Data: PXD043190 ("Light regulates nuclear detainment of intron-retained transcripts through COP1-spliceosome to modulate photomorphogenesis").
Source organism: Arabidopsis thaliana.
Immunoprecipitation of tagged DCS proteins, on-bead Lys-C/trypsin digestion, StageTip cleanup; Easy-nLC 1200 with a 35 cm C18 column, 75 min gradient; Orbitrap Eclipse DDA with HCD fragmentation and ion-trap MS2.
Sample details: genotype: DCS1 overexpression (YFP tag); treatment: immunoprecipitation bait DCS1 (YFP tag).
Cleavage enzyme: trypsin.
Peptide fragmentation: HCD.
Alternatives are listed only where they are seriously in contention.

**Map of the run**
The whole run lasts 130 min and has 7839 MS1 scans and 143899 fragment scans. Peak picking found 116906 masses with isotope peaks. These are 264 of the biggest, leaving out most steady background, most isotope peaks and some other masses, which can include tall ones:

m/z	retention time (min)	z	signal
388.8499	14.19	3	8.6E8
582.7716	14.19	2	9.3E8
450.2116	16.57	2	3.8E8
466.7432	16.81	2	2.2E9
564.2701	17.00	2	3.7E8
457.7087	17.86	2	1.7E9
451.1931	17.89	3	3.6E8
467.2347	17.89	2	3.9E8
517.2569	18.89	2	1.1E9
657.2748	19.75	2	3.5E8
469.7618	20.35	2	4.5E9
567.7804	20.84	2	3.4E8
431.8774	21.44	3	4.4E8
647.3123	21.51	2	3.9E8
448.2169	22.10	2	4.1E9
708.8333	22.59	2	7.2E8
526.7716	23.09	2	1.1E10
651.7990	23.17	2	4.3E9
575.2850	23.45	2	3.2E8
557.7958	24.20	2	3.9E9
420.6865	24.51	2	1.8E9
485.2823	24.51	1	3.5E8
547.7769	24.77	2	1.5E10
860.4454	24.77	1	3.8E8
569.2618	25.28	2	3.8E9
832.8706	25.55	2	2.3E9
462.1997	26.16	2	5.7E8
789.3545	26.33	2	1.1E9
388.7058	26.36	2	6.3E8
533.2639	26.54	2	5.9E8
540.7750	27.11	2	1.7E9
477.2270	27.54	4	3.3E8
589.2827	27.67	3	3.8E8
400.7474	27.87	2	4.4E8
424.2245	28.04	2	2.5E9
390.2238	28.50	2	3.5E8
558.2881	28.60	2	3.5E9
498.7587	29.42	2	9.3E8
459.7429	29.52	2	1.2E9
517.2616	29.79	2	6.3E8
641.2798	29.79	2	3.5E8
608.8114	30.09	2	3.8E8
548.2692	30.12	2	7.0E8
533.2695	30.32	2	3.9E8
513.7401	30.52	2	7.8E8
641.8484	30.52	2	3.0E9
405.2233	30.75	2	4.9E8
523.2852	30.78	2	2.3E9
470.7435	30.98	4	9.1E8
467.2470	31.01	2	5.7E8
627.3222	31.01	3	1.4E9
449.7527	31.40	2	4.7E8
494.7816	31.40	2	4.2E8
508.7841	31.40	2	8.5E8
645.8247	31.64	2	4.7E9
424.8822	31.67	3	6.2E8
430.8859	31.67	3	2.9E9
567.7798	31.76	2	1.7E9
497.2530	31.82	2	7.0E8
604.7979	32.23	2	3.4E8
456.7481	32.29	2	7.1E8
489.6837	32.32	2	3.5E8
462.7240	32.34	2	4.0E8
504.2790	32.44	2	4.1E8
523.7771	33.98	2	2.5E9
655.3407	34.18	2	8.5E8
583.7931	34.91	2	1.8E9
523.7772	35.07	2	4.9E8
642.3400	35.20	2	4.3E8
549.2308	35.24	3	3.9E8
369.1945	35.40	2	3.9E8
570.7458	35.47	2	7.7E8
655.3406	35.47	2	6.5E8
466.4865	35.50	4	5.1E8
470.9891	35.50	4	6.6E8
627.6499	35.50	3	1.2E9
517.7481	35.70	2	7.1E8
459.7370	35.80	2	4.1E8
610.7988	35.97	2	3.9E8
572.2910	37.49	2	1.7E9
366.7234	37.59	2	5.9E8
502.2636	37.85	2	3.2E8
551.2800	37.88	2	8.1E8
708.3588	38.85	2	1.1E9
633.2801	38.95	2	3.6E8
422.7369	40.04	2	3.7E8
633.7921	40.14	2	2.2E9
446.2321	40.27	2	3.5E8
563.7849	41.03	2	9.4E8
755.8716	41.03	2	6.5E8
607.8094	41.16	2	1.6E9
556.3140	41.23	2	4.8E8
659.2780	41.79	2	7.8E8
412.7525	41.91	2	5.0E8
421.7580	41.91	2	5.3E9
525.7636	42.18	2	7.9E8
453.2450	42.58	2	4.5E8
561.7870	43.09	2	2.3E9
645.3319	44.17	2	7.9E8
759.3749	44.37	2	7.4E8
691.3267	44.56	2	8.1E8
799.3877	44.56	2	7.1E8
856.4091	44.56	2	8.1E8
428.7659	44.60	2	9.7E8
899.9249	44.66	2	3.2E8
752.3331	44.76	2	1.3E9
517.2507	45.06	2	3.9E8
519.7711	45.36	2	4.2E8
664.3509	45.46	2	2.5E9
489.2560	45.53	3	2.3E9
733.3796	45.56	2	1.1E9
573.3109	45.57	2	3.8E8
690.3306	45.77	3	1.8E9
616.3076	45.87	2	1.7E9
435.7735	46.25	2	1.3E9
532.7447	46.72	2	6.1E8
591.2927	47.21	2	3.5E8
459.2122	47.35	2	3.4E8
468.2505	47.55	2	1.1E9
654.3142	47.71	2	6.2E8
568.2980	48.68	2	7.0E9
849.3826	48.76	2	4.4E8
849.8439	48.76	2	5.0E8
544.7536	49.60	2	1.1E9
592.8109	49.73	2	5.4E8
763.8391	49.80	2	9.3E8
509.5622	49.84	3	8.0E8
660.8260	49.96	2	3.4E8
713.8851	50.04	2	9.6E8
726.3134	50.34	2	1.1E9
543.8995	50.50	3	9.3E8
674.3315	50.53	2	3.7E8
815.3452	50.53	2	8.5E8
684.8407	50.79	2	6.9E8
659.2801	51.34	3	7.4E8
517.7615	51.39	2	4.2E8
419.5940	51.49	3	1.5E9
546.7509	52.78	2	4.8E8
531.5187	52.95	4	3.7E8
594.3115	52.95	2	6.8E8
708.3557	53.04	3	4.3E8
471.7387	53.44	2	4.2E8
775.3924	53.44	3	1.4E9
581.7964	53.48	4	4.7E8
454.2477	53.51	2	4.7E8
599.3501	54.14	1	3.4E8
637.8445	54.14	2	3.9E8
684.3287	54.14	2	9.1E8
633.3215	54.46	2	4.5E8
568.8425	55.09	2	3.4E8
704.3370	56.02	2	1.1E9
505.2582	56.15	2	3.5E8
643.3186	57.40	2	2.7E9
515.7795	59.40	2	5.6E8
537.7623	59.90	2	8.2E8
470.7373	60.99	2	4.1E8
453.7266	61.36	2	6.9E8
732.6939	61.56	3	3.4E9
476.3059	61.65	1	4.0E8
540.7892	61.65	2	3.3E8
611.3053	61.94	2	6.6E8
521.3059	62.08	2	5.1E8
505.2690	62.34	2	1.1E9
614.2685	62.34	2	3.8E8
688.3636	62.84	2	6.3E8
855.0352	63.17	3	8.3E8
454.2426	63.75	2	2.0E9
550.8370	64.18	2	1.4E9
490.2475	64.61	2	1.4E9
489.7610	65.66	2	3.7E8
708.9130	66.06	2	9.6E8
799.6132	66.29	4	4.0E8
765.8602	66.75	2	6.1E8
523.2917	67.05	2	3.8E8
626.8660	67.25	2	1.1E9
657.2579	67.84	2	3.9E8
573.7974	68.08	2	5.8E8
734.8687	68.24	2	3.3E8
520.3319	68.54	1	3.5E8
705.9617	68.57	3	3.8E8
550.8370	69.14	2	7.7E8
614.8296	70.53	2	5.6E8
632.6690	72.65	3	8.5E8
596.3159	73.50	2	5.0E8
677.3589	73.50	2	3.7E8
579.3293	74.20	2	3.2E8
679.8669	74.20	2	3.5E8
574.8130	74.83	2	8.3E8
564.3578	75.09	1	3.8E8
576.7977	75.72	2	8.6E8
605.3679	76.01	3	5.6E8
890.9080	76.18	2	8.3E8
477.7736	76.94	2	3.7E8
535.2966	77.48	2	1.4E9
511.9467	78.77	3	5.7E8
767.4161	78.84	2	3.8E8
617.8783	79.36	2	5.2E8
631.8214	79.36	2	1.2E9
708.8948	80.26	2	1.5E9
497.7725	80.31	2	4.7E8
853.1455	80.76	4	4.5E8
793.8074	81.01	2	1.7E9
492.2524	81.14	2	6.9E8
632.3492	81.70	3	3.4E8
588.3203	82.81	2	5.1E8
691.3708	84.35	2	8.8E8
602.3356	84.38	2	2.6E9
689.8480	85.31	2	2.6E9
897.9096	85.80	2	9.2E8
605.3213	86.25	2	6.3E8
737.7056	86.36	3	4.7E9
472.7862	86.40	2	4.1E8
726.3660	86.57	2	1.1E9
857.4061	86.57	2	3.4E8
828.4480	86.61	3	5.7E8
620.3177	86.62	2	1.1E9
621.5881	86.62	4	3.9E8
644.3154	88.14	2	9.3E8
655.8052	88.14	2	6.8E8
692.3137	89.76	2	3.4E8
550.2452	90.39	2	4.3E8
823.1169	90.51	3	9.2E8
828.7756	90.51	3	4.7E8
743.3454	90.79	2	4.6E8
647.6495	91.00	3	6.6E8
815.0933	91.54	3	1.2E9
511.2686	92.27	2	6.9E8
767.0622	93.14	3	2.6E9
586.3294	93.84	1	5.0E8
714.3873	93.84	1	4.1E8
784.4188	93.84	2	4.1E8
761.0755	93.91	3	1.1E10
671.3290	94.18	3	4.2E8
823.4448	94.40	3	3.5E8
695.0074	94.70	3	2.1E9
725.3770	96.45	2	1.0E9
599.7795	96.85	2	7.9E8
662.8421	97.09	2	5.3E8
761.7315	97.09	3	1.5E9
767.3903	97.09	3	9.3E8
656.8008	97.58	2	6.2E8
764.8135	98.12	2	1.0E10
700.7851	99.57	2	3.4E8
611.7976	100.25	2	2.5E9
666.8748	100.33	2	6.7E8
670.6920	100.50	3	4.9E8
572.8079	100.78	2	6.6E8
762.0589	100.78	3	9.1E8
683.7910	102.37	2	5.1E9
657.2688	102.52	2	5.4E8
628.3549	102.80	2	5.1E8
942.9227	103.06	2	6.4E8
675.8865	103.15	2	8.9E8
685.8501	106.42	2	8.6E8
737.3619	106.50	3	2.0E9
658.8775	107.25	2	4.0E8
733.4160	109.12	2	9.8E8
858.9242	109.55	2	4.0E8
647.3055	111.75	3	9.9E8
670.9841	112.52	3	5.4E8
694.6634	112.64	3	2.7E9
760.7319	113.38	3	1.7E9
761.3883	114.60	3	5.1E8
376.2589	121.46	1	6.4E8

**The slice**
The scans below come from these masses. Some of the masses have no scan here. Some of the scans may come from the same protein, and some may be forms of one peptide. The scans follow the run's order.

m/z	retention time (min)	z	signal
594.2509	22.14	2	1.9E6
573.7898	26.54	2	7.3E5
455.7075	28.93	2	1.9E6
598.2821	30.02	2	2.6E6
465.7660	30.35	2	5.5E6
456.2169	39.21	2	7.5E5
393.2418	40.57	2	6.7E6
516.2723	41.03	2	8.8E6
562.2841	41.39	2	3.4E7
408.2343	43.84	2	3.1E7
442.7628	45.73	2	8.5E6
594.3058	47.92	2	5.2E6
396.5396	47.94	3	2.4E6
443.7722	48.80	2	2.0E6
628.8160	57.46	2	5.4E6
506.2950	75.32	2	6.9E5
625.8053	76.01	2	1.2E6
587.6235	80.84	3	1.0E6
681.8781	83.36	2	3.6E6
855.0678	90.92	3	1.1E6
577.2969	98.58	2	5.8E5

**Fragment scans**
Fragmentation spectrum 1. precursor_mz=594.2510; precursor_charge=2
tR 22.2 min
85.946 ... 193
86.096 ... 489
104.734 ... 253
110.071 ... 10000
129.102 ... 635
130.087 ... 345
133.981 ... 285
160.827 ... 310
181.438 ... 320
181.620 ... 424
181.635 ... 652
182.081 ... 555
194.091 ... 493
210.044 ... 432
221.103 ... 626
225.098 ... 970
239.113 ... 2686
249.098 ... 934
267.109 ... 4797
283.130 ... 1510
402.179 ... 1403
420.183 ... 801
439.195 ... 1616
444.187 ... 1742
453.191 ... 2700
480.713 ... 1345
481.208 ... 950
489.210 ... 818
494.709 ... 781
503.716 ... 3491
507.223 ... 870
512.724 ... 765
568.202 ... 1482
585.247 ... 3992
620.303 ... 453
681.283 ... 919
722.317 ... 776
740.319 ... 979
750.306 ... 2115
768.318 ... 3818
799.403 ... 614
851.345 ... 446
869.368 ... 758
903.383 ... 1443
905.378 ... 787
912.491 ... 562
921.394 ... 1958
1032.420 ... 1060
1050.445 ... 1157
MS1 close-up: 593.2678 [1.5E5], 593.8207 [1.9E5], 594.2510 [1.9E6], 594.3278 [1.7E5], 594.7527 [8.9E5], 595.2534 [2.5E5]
Best candidate: HEGEDISHTY
Match probability: 0.99
Source protein: Fructokinase-like 2, chloroplastic (FLN2, F4I0K2)
Identified fragments: [(182.08, "y1 +Y"), (283.13, "y2 +T"), (420.18, "y3 +H"), (507.22, "y4 +S"), (620.30, "y5 +I"), (921.39, "y8 +GED"), (1050.45, "y9 +E"), (267.11, "b2 +HE"), (568.20, "b5 +GED"), (681.28, "b6 +I"), (768.32, "b7 +S"), (905.38, "b8 +H"), (453.19, "b8^2+"), (503.72, "b9^2+ +T"), (402.18, "y3-18"), (489.21, "y4-18"), (903.38, "y8-18"), (1032.42, "y9-18"), (249.10, "b2-18"), (750.31, "b7-18"), (444.19, "b8-18^2+"), (494.71, "b9-18^2+"), (239.11, "a2"), (740.32, "a7"), (585.25, "precursor-18^2+"), (225.10, "internal SH"), (86.10, "imm. L/I"), (110.07, "imm. H")]

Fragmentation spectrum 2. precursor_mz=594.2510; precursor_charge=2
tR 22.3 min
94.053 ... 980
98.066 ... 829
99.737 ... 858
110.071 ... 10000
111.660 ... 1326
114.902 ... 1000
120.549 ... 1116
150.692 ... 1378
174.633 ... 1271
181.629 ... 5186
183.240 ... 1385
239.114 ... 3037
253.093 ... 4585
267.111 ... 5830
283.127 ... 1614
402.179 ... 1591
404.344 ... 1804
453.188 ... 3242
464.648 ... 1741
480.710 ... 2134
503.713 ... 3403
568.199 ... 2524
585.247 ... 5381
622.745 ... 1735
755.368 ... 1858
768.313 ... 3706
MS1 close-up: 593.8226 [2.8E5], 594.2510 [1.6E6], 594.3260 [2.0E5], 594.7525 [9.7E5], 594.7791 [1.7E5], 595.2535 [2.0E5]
Same precursor as scan 1 and at about the same time. The peaks in common include that scan's b2, b5, b7, b8^2+, b9^2+ and y2.
Best candidate: HEGEDISHTY
Match probability: 0.99
Source protein: Fructokinase-like 2, chloroplastic (FLN2, F4I0K2)
Identified fragments: [(283.13, "y2 +TY"), (267.11, "b2 +HE"), (568.20, "b5 +GED"), (768.31, "b7 +IS"), (453.19, "b8^2+ +H"), (503.71, "b9^2+ +T"), (402.18, "y3-18"), (239.11, "a2"), (585.25, "precursor-18^2+"), (110.07, "imm. H")]

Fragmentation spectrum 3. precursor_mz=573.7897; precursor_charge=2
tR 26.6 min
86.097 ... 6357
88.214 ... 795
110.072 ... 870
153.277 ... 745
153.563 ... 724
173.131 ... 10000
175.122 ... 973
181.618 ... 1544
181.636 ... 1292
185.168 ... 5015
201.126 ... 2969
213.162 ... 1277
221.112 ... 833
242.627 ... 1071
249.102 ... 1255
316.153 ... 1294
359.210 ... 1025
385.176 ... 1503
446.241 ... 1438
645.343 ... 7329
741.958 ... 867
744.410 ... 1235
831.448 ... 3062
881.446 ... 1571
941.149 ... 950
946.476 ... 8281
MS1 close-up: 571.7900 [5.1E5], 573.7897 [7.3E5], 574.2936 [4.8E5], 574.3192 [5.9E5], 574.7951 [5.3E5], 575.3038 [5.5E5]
Best candidate: SIDSVAQSPSR
Match probability: 0.99
Source protein: ATP-dependent Clp protease proteolytic subunit 3, chloroplastic (CLPP3, Q9SXJ6)
Identified fragments: [(175.12, "y1 +R"), (359.21, "y3 +PS"), (446.24, "y4 +S"), (645.34, "y6 +AQ"), (744.41, "y7 +V"), (831.45, "y8 +S"), (946.48, "y9 +D"), (201.13, "b2 +SI"), (316.15, "b3 +D"), (385.18, "b4-18"), (173.13, "a2"), (86.10, "imm. L/I")]

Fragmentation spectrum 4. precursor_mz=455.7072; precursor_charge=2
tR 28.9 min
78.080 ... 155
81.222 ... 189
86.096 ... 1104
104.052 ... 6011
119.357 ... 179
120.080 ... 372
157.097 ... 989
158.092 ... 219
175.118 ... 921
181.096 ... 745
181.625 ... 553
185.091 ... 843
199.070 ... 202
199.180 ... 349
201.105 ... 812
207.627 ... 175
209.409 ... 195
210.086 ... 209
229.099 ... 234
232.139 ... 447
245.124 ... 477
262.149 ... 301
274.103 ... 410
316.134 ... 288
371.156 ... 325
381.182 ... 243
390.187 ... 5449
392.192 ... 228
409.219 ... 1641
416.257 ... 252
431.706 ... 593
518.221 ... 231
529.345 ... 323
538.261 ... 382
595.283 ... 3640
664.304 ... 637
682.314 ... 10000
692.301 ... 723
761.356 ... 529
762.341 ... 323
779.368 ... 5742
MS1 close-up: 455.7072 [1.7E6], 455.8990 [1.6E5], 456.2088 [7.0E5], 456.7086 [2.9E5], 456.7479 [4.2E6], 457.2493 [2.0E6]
Best candidate: MPSGEFSR
Match probability: 0.99
Source protein: Proliferating cell nuclear antigen 2 (PCNA2, Q9ZW35)
Identified fragments: [(175.12, "y1 +R"), (262.15, "y2 +S"), (409.22, "y3 +F"), (538.26, "y4 +E"), (595.28, "y5 +G"), (682.31, "y6 +S"), (779.37, "y7 +P"), (390.19, "y7^2+"), (229.10, "b2 +MP"), (316.13, "b3 +S"), (158.09, "y1-17"), (245.12, "y2-17"), (392.19, "y3-17"), (664.30, "y6-18"), (761.36, "y7-18"), (762.34, "y7-17"), (381.18, "y7-18^2+"), (201.11, "a2"), (157.10, "internal PS-28"), (185.09, "internal PS"), (274.10, "internal SGE"), (371.16, "internal PSGE"), (518.22, "internal PSGEF"), (104.05, "imm. M"), (120.08, "imm. F")]

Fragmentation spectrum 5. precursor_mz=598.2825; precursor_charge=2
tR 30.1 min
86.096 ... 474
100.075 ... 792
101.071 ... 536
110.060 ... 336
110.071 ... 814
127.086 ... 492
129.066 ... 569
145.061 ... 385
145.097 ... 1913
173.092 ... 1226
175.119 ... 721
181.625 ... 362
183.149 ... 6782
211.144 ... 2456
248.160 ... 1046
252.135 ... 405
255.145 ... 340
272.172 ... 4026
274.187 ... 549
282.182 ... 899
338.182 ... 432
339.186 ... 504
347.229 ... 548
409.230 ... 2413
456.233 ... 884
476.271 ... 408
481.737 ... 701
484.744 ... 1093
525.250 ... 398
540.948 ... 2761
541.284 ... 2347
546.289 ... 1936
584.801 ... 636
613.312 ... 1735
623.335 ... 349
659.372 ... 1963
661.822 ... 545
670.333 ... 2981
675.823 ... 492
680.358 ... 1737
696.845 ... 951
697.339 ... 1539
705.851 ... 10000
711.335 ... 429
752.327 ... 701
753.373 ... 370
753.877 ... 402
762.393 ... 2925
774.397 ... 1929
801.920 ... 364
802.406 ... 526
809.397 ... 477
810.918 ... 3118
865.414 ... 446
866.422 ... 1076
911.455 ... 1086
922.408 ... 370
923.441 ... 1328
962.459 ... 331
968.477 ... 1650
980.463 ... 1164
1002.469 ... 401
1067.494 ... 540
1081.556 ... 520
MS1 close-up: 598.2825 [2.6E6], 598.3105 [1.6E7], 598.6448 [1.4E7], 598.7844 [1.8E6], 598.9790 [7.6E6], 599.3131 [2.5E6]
Best candidate: GASGGGEGFEVTK
Match probability: 0.90
Source protein: Developmentally-regulated G-protein 1 (DRG1, Q9LQK0)
Identified fragments: [(248.16, "y2 +TK"), (347.23, "y3 +V"), (476.27, "y4 +E"), (623.34, "y5 +F"), (680.36, "y6 +G"), (809.40, "y7 +E"), (866.42, "y8 +G"), (923.44, "y9 +G"), (980.46, "y10 +G"), (1067.49, "y11 +S"), (129.07, "b2 +GA"), (962.46, "y10-18"), (481.74, "y10-18^2+"), (525.25, "y11-18^2+"), (101.07, "a2")]

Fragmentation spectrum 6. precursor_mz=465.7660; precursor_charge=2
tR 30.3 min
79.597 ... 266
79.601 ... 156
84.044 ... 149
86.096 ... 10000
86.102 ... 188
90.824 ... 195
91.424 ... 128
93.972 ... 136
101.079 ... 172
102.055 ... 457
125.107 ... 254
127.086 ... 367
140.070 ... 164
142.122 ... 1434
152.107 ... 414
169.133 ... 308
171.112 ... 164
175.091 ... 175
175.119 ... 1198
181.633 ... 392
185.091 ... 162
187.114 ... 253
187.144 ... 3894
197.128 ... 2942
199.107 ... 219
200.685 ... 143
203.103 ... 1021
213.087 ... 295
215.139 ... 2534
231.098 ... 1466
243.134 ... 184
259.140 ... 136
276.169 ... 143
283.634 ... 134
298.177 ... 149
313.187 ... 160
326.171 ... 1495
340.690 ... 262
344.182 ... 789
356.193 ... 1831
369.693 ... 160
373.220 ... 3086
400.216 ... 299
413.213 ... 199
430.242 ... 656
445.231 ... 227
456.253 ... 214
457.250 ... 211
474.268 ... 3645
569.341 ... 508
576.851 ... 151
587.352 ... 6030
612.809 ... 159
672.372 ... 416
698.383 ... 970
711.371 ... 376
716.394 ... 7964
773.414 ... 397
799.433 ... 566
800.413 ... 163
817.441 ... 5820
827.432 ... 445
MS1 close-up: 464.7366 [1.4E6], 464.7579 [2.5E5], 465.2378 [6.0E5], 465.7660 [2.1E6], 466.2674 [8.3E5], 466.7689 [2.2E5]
Best candidate: ITELTPTR
Match probability: 0.99
Source protein: Inorganic phosphate transporter 2-1, chloroplastic (PHT2-1, Q38954)
Identified fragments: [(175.12, "y1 +R"), (276.17, "y2 +T"), (373.22, "y3 +P"), (474.27, "y4 +T"), (587.35, "y5 +L"), (716.39, "y6 +E"), (817.44, "y7 +T"), (215.14, "b2 +IT"), (344.18, "b3 +E"), (259.14, "y2-17"), (356.19, "y3-17"), (456.25, "y4-18"), (569.34, "y5-18"), (698.38, "y6-18"), (799.43, "y7-18"), (800.41, "y7-17"), (400.22, "y7-18^2+"), (197.13, "b2-18"), (326.17, "b3-18"), (187.14, "a2"), (457.25, "precursor-17^2+"), (171.11, "internal TP-28"), (199.11, "internal TP"), (203.10, "internal TE-28"), (213.09, "internal TE-18"), (231.10, "internal TE"), (243.13, "internal EL"), (445.23, "internal TELT"), (84.04, "imm. E-18"), (86.10, "imm. L/I"), (102.06, "imm. E")]

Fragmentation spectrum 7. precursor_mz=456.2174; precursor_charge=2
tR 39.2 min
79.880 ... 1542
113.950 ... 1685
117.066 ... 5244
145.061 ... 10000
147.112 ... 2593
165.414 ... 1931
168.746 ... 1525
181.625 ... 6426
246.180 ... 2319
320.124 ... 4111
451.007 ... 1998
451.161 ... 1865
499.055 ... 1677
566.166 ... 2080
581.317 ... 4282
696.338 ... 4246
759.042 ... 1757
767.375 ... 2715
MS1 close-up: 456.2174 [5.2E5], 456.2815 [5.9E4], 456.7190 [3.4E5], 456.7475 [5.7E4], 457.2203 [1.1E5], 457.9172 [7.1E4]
Best candidate: SGADGFMVK
Match probability: 0.99
Source protein: Bifunctional nuclease 1 (BBD1, Q9FWS6)
Identified fragments: [(147.11, "y1 +K"), (246.18, "y2 +V"), (581.32, "y5 +GFM"), (696.34, "y6 +D"), (767.38, "y7 +A"), (145.06, "b2 +SG"), (117.07, "a2"), (320.12, "internal DGF"), (451.16, "internal DGFM")]

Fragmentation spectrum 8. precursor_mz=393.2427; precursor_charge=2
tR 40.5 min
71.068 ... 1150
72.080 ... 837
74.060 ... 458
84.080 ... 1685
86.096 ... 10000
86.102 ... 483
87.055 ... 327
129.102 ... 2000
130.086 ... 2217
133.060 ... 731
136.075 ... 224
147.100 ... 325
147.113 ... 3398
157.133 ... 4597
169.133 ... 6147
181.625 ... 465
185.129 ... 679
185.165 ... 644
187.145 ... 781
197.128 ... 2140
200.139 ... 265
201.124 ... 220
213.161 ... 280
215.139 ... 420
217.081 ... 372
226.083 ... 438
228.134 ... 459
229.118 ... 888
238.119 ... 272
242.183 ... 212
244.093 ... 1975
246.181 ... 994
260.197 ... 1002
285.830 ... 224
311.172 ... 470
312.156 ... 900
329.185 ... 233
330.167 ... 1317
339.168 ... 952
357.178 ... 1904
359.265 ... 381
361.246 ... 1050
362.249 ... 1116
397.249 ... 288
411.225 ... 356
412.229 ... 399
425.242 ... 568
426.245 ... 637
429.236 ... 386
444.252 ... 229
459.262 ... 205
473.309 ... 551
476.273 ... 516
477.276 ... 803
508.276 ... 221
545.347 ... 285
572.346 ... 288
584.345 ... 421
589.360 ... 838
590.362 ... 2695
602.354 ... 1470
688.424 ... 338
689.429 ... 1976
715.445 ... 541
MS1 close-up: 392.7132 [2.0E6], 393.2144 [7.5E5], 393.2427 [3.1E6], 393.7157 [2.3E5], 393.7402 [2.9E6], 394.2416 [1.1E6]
Best candidate: not identified

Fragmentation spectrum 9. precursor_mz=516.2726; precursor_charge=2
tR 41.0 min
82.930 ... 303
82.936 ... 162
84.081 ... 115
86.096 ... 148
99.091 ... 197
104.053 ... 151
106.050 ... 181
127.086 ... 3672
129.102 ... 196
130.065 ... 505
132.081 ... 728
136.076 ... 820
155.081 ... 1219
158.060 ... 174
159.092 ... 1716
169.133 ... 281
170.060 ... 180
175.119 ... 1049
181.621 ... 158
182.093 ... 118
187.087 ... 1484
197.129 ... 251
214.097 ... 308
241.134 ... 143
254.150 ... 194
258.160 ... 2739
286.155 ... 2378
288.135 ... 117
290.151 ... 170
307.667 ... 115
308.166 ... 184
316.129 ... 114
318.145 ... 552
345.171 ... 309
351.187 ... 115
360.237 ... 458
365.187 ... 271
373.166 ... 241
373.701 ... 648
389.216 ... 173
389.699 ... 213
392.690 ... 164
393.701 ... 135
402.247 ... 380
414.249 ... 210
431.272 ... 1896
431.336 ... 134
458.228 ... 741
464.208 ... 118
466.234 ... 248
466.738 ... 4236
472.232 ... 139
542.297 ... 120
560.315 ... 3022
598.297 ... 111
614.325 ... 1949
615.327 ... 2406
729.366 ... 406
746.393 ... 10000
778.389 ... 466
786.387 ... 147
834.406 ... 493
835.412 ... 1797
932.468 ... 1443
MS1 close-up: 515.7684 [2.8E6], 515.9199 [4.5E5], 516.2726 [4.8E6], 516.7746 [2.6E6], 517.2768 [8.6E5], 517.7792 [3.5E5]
Best candidate: VWWEAGKR
Match probability: 0.99
Source protein: Large ribosomal subunit protein bL28c (RPL28, O22795)
Identified fragments: [(175.12, "y1 +R"), (360.24, "y3 +GK"), (431.27, "y4 +A"), (560.32, "y5 +E"), (746.39, "y6 +W"), (373.70, "y6^2+"), (932.47, "y7 +W"), (466.74, "y7^2+"), (286.16, "b2 +VW"), (472.23, "b3 +W"), (414.25, "y4-17"), (729.37, "y6-17"), (365.19, "y6-17^2+"), (458.23, "y7-17^2+"), (258.16, "a2"), (288.14, "internal WE-28"), (316.13, "internal WE"), (345.17, "internal WW-28"), (373.17, "internal WW"), (84.08, "imm. K-17"), (159.09, "imm. W")]
Probably mixed in: VPGYPDNIR/2 at m/z 515.77, with b2 197.13, b3 254.15, y3 402.25, y5 614.33, y7 834.41

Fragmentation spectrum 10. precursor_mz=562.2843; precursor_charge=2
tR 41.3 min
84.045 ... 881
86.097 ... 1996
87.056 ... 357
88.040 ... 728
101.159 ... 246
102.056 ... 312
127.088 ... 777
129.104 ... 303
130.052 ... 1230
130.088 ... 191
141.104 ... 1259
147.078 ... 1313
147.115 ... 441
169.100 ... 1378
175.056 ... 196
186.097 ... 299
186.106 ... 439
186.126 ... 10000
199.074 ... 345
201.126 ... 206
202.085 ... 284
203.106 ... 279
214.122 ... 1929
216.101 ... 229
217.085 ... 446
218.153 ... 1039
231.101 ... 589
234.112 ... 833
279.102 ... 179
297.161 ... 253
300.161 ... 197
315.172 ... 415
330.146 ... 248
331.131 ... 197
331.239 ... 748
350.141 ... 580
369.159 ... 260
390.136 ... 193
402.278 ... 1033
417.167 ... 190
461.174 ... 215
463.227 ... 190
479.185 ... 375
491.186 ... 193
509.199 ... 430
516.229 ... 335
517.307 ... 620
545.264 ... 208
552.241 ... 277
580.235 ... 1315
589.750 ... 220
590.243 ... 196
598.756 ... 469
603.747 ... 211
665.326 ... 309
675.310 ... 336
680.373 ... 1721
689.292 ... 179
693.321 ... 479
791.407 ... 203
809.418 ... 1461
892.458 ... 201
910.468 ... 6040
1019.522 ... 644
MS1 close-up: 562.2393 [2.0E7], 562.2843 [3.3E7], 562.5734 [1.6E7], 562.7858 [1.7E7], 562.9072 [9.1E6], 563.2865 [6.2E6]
Best candidate: NSLEYEIGAK
Match probability: 0.90
Source protein: hypothetical protein (AT9943_LOCUS12471, A0A7G2ETX9)
Identified fragments: [(147.12, "y1 +K"), (218.15, "y2 +A"), (517.31, "y5 +EIG"), (680.37, "y6 +Y"), (809.42, "y7 +E"), (202.09, "b2 +NS"), (315.17, "b3 +L"), (129.10, "y1-18"), (130.09, "y1-17"), (201.13, "y2-17"), (791.41, "y7-18"), (297.16, "b3-18"), (87.06, "a1"), (84.05, "imm. E-18"), (86.10, "imm. L/I"), (102.06, "imm. E")]

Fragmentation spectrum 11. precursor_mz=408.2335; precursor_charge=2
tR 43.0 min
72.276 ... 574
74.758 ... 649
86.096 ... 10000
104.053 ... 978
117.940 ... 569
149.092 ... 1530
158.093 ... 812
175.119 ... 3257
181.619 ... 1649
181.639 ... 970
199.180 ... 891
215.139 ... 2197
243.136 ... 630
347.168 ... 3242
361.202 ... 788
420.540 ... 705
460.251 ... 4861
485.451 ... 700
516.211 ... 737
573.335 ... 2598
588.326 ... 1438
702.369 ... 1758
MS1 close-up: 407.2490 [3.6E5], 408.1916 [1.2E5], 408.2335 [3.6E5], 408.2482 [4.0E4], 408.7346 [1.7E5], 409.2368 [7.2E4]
Best candidate: unidentified

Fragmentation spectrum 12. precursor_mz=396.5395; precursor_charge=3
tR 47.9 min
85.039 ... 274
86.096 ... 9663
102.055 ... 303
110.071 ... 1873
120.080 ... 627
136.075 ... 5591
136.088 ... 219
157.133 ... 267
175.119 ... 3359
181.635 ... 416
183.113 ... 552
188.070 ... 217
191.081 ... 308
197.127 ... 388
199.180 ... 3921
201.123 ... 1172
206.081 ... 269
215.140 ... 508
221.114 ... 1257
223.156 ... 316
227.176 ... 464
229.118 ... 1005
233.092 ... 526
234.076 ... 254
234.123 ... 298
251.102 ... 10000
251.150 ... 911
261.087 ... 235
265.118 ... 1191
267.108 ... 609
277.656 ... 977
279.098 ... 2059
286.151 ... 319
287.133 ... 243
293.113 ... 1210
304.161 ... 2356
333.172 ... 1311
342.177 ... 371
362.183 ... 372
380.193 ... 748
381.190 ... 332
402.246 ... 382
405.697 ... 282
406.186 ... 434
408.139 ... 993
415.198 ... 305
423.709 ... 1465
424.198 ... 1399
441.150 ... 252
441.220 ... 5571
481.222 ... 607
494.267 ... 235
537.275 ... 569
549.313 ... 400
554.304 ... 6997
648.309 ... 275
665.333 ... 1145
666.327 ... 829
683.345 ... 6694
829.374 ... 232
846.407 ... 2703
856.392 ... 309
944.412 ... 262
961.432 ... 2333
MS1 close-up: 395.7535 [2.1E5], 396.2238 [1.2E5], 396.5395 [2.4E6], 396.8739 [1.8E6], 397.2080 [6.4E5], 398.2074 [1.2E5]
Best candidate: LLDYELHER
Match probability: 0.99
Source protein: Fructokinase-like 2, chloroplastic (FLN2, F4I0K2)
Identified fragments: [(175.12, "y1 +R"), (304.16, "y2 +E"), (441.22, "y3 +H"), (221.11, "y3^2+"), (554.30, "y4 +L"), (277.66, "y4^2+"), (683.35, "y5 +E"), (342.18, "y5^2+"), (846.41, "y6 +Y"), (423.71, "y6^2+"), (961.43, "y7 +D"), (481.22, "y7^2+"), (227.18, "b2 +LL"), (286.15, "y2-18"), (287.13, "y2-17"), (424.20, "y3-17"), (537.28, "y4-17"), (665.33, "y5-18"), (333.17, "y5-18^2+"), (415.20, "y6-17^2+"), (944.41, "y7-17"), (199.18, "a2"), (201.12, "internal LD-28"), (223.16, "internal LH-28"), (229.12, "internal LD"), (251.10, "internal DY-28"), (251.15, "internal LH"), (265.12, "internal YE-28"), (267.11, "internal HE"), (279.10, "internal DY"), (293.11, "internal YE"), (362.18, "internal ELH-18"), (380.19, "internal ELH"), (408.14, "internal DYE"), (86.10, "imm. L/I"), (102.06, "imm. E"), (110.07, "imm. H"), (136.08, "imm. Y")]

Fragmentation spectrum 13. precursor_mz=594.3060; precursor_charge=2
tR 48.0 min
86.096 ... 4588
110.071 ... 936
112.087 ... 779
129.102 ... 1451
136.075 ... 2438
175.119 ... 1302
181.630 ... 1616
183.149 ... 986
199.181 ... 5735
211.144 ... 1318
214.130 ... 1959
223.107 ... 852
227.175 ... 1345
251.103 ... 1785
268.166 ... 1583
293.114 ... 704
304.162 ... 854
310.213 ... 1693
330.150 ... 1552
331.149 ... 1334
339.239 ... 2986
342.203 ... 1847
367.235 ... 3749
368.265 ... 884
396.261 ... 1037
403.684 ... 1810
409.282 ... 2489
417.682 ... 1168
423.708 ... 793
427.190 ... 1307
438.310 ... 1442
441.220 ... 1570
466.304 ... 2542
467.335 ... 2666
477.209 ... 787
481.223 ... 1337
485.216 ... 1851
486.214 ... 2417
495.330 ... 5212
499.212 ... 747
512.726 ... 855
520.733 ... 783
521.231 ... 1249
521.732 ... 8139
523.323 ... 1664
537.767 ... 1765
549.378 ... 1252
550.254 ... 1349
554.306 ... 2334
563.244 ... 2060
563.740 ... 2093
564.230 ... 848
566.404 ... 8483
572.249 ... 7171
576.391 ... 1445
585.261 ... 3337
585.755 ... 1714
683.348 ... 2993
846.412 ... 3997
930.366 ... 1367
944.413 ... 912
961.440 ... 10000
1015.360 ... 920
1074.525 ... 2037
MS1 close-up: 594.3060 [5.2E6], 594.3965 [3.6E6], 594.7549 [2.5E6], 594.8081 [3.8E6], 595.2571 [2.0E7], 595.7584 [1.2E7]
Same neutral mass as scan 12, in a different charge state and at about the same time. Shared peaks include that scan's y2, y3, y4, y5, y6, y6^2+, y7 and y7^2+.
Best candidate: LLDYELHER
Match probability: 0.99
Source protein: Fructokinase-like 2, chloroplastic (FLN2, F4I0K2)
Identified fragments: [(175.12, "y1 +R"), (304.16, "y2 +E"), (441.22, "y3 +H"), (554.31, "y4 +L"), (683.35, "y5 +E"), (846.41, "y6 +Y"), (423.71, "y6^2+"), (961.44, "y7 +D"), (481.22, "y7^2+"), (1074.53, "y8 +L"), (537.77, "y8^2+"), (227.18, "b2 +LL"), (342.20, "b3 +D"), (944.41, "y7-17"), (199.18, "a2"), (86.10, "imm. L/I"), (110.07, "imm. H"), (112.09, "imm. R-17"), (136.08, "imm. Y")]

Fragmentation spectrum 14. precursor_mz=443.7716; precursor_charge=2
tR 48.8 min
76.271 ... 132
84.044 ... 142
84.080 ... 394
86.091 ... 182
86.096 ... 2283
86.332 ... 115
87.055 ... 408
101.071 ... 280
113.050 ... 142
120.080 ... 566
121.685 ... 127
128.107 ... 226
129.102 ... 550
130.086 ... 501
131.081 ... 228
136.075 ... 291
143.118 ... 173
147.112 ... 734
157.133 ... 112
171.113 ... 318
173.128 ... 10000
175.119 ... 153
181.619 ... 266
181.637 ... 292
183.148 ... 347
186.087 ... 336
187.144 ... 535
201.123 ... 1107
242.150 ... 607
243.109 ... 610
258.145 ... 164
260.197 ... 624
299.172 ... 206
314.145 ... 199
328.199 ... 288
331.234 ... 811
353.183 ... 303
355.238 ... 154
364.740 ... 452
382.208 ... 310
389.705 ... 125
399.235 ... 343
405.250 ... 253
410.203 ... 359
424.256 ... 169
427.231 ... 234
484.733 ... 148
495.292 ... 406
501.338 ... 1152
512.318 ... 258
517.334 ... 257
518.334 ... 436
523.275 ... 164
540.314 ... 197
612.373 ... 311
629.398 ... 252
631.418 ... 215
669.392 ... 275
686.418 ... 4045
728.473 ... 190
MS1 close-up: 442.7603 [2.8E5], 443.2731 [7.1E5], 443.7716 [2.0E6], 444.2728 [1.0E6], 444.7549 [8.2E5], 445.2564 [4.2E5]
Best candidate: SLGQGLALK
Match probability: 0.85
Source protein: Inorganic phosphate transporter 2-1, chloroplastic (PHT2-1, Q38954)
Identified fragments: [(147.11, "y1 +K"), (260.20, "y2 +L"), (331.23, "y3 +A"), (501.34, "y5 +GL"), (629.40, "y6 +Q"), (686.42, "y7 +G"), (201.12, "b2 +SL"), (258.15, "b3 +G"), (129.10, "y1-18"), (130.09, "y1-17"), (612.37, "y6-17"), (669.39, "y7-17"), (173.13, "a2"), (143.12, "internal LG-28"), (171.11, "internal LG"), (186.09, "internal GQ"), (242.15, "internal GLA"), (243.11, "internal GQG"), (299.17, "internal LGQ"), (84.04, "imm. Q-17"), (84.08, "imm. K-17"), (86.10, "imm. L/I"), (101.07, "imm. Q")]

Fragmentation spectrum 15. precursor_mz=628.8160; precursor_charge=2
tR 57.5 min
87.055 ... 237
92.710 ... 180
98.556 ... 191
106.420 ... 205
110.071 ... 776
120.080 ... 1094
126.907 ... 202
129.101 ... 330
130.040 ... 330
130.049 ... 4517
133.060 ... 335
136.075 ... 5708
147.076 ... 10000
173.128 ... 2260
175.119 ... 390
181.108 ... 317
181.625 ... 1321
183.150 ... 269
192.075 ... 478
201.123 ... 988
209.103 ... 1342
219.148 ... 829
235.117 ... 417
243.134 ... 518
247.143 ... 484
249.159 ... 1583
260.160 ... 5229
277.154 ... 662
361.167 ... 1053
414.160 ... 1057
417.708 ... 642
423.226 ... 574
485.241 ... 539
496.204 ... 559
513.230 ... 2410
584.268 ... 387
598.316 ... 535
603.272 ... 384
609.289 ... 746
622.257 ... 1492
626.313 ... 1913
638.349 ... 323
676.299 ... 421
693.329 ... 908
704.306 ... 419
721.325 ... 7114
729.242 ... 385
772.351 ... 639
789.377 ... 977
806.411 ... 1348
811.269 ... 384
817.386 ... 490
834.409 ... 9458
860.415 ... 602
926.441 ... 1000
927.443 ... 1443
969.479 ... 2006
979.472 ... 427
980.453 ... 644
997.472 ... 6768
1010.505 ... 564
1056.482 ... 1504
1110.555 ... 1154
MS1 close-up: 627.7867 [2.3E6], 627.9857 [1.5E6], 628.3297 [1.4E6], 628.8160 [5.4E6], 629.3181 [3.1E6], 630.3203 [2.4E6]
Best candidate: AHPSDNVLYIQ
Match probability: 0.99
Source protein: Endoglucanase 10 (At1g75680, Q8LCP6)
Identified fragments: [(147.08, "y1 +Q"), (260.16, "y2 +I"), (423.23, "y3 +Y"), (209.10, "b2 +AH"), (622.26, "b6"), (721.33, "b7 +V"), (361.17, "b7^2+"), (834.41, "b8 +L"), (417.71, "b8^2+"), (997.47, "b9 +Y"), (1110.56, "b10 +I"), (130.05, "y1-17"), (243.13, "y2-17"), (817.39, "b8-17"), (980.45, "b9-17"), (181.11, "a2"), (693.33, "a7"), (806.41, "a8"), (969.48, "a9"), (235.12, "internal HP"), (249.16, "internal LY-28"), (277.15, "internal LY"), (414.16, "internal PSDN"), (513.23, "internal PSDNV"), (626.31, "internal PSDNVL"), (87.06, "imm. N"), (110.07, "imm. H"), (136.08, "imm. Y")]

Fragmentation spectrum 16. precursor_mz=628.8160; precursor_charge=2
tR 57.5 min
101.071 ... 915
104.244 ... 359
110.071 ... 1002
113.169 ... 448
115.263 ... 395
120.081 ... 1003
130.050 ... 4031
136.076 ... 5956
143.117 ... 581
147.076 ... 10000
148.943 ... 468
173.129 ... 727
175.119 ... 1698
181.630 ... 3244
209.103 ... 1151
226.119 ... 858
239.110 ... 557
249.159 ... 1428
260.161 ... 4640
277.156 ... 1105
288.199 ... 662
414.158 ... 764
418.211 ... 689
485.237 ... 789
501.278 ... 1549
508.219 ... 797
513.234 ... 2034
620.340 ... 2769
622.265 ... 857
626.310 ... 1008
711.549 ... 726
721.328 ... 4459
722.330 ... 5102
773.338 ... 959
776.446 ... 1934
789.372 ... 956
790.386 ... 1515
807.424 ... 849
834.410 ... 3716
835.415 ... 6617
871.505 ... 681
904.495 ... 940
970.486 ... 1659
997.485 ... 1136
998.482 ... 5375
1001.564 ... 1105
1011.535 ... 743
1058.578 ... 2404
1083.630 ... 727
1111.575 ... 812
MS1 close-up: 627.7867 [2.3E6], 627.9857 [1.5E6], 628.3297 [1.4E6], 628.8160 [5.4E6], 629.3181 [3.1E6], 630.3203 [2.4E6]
The same precursor as scan 15 and at about the same time. Shared peaks include scan 15's b2, b6, b7, b8, b9, y1 and y2.
Best candidate: AHPSDNVLYIQ
Match probability: 0.99
Source protein: Endoglucanase 10 (At1g75680, Q8LCP6)
Identified fragments: [(147.08, "y1 +Q"), (260.16, "y2 +I"), (209.10, "b2 +AH"), (508.22, "b5 +PSD"), (622.27, "b6 +N"), (721.33, "b7 +V"), (834.41, "b8 +L"), (997.49, "b9 +Y"), (130.05, "y1-17"), (513.23, "internal PSDNV"), (101.07, "imm. Q"), (110.07, "imm. H"), (136.08, "imm. Y")]

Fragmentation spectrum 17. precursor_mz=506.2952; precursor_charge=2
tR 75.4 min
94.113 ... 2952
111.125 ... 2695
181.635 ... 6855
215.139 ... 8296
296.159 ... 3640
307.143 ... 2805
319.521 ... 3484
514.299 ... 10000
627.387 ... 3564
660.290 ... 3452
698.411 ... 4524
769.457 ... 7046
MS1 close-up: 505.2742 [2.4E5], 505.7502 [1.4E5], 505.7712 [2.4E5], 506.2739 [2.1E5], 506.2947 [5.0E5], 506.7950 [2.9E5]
Best candidate: ELAALPELR
Match probability: 0.95
Source protein: Leucine-rich repeat (LRR) family protein (MFB13.23, F4K217)
Identified fragments: [(514.30, "y4"), (627.39, "y5 +L"), (698.41, "y6 +A"), (769.46, "y7 +A"), (296.16, "b3-18"), (215.14, "a2")]

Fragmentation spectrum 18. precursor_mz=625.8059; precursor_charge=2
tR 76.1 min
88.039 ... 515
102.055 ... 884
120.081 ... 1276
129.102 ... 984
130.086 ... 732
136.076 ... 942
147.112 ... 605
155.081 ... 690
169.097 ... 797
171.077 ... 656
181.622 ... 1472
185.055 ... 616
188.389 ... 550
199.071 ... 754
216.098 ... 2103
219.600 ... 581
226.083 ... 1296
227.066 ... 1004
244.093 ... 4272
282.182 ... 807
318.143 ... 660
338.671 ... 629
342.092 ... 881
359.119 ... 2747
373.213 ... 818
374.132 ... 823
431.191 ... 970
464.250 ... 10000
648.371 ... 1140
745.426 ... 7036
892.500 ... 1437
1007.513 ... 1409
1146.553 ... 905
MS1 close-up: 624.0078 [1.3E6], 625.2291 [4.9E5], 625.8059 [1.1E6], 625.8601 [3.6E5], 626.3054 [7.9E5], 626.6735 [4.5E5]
Best candidate: NEDFPALPGYK
Match probability: 0.99
Source protein: Probable NOT transcription complex subunit VIP2 (VIP2, Q9FPW4)
Identified fragments: [(147.11, "y1 +K"), (464.25, "y4 +PGY"), (648.37, "y6 +AL"), (745.43, "y7 +P"), (373.21, "y7^2+"), (892.50, "y8 +F"), (1007.51, "y9 +D"), (244.09, "b2 +NE"), (359.12, "b3 +D"), (129.10, "y1-18"), (130.09, "y1-17"), (226.08, "b2-18"), (227.07, "b2-17"), (342.09, "b3-17"), (216.10, "a2"), (155.08, "internal PG"), (169.10, "internal PA"), (282.18, "internal PAL"), (318.14, "internal PGY"), (431.19, "internal DFPA"), (88.04, "imm. D"), (102.06, "imm. E"), (120.08, "imm. F"), (136.08, "imm. Y")]

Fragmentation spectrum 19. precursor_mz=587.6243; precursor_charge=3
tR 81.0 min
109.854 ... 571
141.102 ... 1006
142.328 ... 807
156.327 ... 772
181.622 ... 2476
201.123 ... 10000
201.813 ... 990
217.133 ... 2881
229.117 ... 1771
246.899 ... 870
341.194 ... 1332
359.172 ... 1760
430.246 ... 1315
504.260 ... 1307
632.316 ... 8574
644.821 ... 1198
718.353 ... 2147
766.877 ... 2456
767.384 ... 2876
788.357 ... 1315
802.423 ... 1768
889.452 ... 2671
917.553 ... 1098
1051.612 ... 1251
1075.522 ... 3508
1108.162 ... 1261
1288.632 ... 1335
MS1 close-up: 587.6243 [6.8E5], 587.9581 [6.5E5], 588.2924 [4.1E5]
Best candidate: DLPFGGVGESGIGAYHGK
Match probability: 0.50
Other candidates: DLPFGGVGESGLGAYHGK (0.50)
Mass alone cannot separate the I and L versions.
Source protein: Aldehyde dehydrogenase family 3 member I1, chloroplastic (ALDH3I1, Q8W033)
Identified fragments, assuming the first: [(341.19, "y3 +HGK"), (504.26, "y4 +Y"), (632.32, "y6 +GA"), (802.42, "y8 +GI"), (889.45, "y9 +S"), (1075.52, "y11 +GE"), (1288.63, "y14 +GGV"), (644.82, "y14^2+"), (718.35, "y15^2+ +F"), (766.88, "y16^2+ +P"), (229.12, "b2 +DL"), (201.12, "a2"), (359.17, "internal PFGG"), (767.38, "y16^2+ 13C")]

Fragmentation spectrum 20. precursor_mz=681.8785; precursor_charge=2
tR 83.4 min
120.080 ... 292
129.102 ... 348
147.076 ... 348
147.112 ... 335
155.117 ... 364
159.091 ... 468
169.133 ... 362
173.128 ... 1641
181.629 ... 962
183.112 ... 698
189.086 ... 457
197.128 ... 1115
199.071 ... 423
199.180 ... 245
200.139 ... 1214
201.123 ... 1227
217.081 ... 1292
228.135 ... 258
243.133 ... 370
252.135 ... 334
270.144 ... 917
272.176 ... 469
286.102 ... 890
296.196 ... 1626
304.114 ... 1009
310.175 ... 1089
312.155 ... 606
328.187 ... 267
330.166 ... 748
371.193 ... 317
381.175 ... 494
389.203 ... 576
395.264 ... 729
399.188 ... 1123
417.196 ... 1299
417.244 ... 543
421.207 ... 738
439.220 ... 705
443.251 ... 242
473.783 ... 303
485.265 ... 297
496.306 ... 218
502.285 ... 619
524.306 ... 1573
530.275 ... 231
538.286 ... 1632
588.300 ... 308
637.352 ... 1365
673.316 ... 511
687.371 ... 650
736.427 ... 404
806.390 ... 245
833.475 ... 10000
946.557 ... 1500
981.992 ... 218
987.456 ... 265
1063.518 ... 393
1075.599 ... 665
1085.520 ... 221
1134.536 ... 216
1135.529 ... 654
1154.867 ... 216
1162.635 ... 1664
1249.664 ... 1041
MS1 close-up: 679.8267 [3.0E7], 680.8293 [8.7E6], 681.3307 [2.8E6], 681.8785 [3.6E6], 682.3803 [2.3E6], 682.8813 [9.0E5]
Best candidate: LSSELPVVVEYK
Match probability: 0.99
Source protein: Proliferating cell nuclear antigen 2 (PCNA2, Q9ZW35) (or a close relative)
Identified fragments: [(147.11, "y1 +K"), (310.18, "y2 +Y"), (439.22, "y3 +E"), (538.29, "y4 +V"), (637.35, "y5 +V"), (736.43, "y6 +V"), (833.48, "y7 +P"), (417.24, "y7^2+"), (946.56, "y8 +L"), (473.78, "y8^2+"), (1075.60, "y9 +E"), (1162.64, "y10 +S"), (1249.66, "y11 +S"), (201.12, "b2 +LS"), (417.20, "b4 +SE"), (530.28, "b5 +L"), (129.10, "y1-18"), (421.21, "y3-18"), (183.11, "b2-18"), (270.14, "b3-18"), (399.19, "b4-18"), (173.13, "a2"), (389.20, "a4"), (502.29, "a5"), (169.13, "internal PV-28"), (189.09, "internal SE-28"), (197.13, "internal PV"), (199.07, "internal SE-18"), (217.08, "internal SE"), (243.13, "internal EL"), (286.10, "internal SSE-18"), (296.20, "internal PVV"), (304.11, "internal SSE"), (312.16, "internal SEL-18"), (328.19, "internal VVE"), (330.17, "internal SEL"), (395.26, "internal PVVV"), (524.31, "internal PVVVE"), (687.37, "internal PVVVEY")]

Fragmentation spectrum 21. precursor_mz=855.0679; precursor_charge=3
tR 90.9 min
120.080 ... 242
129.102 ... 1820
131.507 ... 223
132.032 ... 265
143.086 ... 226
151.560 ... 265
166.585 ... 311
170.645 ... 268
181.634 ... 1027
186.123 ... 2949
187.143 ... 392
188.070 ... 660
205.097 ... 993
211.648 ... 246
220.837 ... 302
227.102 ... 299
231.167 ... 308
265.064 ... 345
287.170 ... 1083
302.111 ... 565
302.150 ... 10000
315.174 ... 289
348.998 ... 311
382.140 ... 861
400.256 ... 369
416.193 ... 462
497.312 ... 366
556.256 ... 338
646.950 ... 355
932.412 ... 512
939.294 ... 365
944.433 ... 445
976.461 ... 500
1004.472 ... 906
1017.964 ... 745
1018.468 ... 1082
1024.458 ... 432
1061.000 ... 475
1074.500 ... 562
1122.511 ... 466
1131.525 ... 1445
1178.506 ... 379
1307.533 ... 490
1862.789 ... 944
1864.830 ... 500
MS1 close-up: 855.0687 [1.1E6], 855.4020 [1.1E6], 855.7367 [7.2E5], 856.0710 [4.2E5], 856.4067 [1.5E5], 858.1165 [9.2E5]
Best candidate: ITGKPESEIESDTDRDNFLNPW
Match probability: 0.90
Source protein: ATP-dependent Clp protease proteolytic subunit 3, chloroplastic (CLPP3, Q9SXJ6)
Identified fragments: [(205.10, "y1 +W"), (302.15, "y2 +P"), (416.19, "y3 +N"), (400.26, "b4"), (497.31, "b5 +P"), (944.43, "b17^2+"), (1017.96, "b18^2+ +F"), (1074.50, "b19^2+ +L"), (1131.53, "b20^2+ +N"), (1122.51, "b20-18^2+"), (187.14, "a2"), (186.12, "internal GK"), (227.10, "internal PE"), (287.17, "internal TGK"), (120.08, "imm. F"), (1018.47, "b18^2+ 13C")]

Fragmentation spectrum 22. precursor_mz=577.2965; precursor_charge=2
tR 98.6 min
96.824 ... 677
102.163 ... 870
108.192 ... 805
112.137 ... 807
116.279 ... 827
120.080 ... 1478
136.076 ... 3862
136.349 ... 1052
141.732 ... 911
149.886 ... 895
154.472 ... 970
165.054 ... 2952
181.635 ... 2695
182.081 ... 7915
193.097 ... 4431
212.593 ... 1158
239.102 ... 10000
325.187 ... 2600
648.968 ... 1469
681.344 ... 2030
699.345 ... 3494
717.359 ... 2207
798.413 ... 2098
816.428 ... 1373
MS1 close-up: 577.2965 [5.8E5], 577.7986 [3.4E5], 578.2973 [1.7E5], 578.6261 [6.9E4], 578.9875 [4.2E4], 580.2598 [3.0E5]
Best candidate: NPLGTSFVVGY
Match probability: 0.99
Source protein: Endoglucanase 10 (At1g75680, Q8LCP6)
Identified fragments: [(182.08, "y1 +Y"), (239.10, "y2 +G"), (325.19, "b3 +NPL"), (717.36, "b7"), (816.43, "b8 +V"), (699.35, "b7-18"), (798.41, "b8-18"), (120.08, "imm. F"), (136.08, "imm. Y")]

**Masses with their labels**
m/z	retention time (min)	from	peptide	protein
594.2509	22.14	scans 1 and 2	HEGEDISHTY	FLN2
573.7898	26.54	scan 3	SIDSVAQSPSR	CLPP3
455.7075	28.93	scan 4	MPSGEFSR	PCNA2
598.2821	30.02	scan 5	GASGGGEGFEVTK	DRG1
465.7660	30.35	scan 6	ITELTPTR	PHT2-1
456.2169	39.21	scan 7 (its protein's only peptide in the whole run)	SGADGFMVK	BBD1 (rests on one peptide)
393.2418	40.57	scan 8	no label	-
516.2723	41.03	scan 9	VWWEAGKR	RPL28
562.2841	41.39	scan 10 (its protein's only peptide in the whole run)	NSLEYEIGAK	hypothetical protein (A0A7G2ETX9) (rests on one peptide)
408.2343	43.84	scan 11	no label	-
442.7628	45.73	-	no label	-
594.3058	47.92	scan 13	LLDYELHER	FLN2
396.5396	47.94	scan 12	LLDYELHER	FLN2
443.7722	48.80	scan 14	SLGQGLALK	PHT2-1
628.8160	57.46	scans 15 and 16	AHPSDNVLYIQ	At1g75680
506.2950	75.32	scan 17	ELAALPELR	MFB13.23
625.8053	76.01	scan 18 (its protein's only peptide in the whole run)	NEDFPALPGYK	VIP2 (rests on one peptide)
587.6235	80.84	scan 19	DLPFGGVGESGIGAYHGK (I or L uncertain)	ALDH3I1
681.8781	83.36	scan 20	LSSELPVVVEYK	PCNA2 (or a close relative)
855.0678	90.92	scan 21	ITGKPESEIESDTDRDNFLNPW	CLPP3
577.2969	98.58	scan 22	NPLGTSFVVGY	At1g75680

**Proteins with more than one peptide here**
- Scans 1, 2, 12 and 13: 2 peptides of Fructokinase-like 2, chloroplastic (FLN2, F4I0K2). These scans cover residues 192-201 and 227-235 of its 614 residues.
- Scans 3 and 21: 2 peptides of ATP-dependent Clp protease proteolytic subunit 3, chloroplastic (CLPP3, Q9SXJ6). These scans cover residues 67-77 and 223-244 of its 309 residues.
- Scans 4 and 20: 2 peptides of Proliferating cell nuclear antigen 2 (PCNA2, Q9ZW35). These scans cover residues 139-146 and 229-240 of its 264 residues. 1 of the peptides could also come from a close relative.
- Scans 6 and 14: 2 peptides of Inorganic phosphate transporter 2-1, chloroplastic (PHT2-1, Q38954). These scans cover residues 145-153 and 498-505 of its 587 residues.
- Scans 15, 16 and 22: 2 peptides of Endoglucanase 10 (At1g75680, Q8LCP6). These scans cover residues 158-168 and 423-433 of its 525 residues.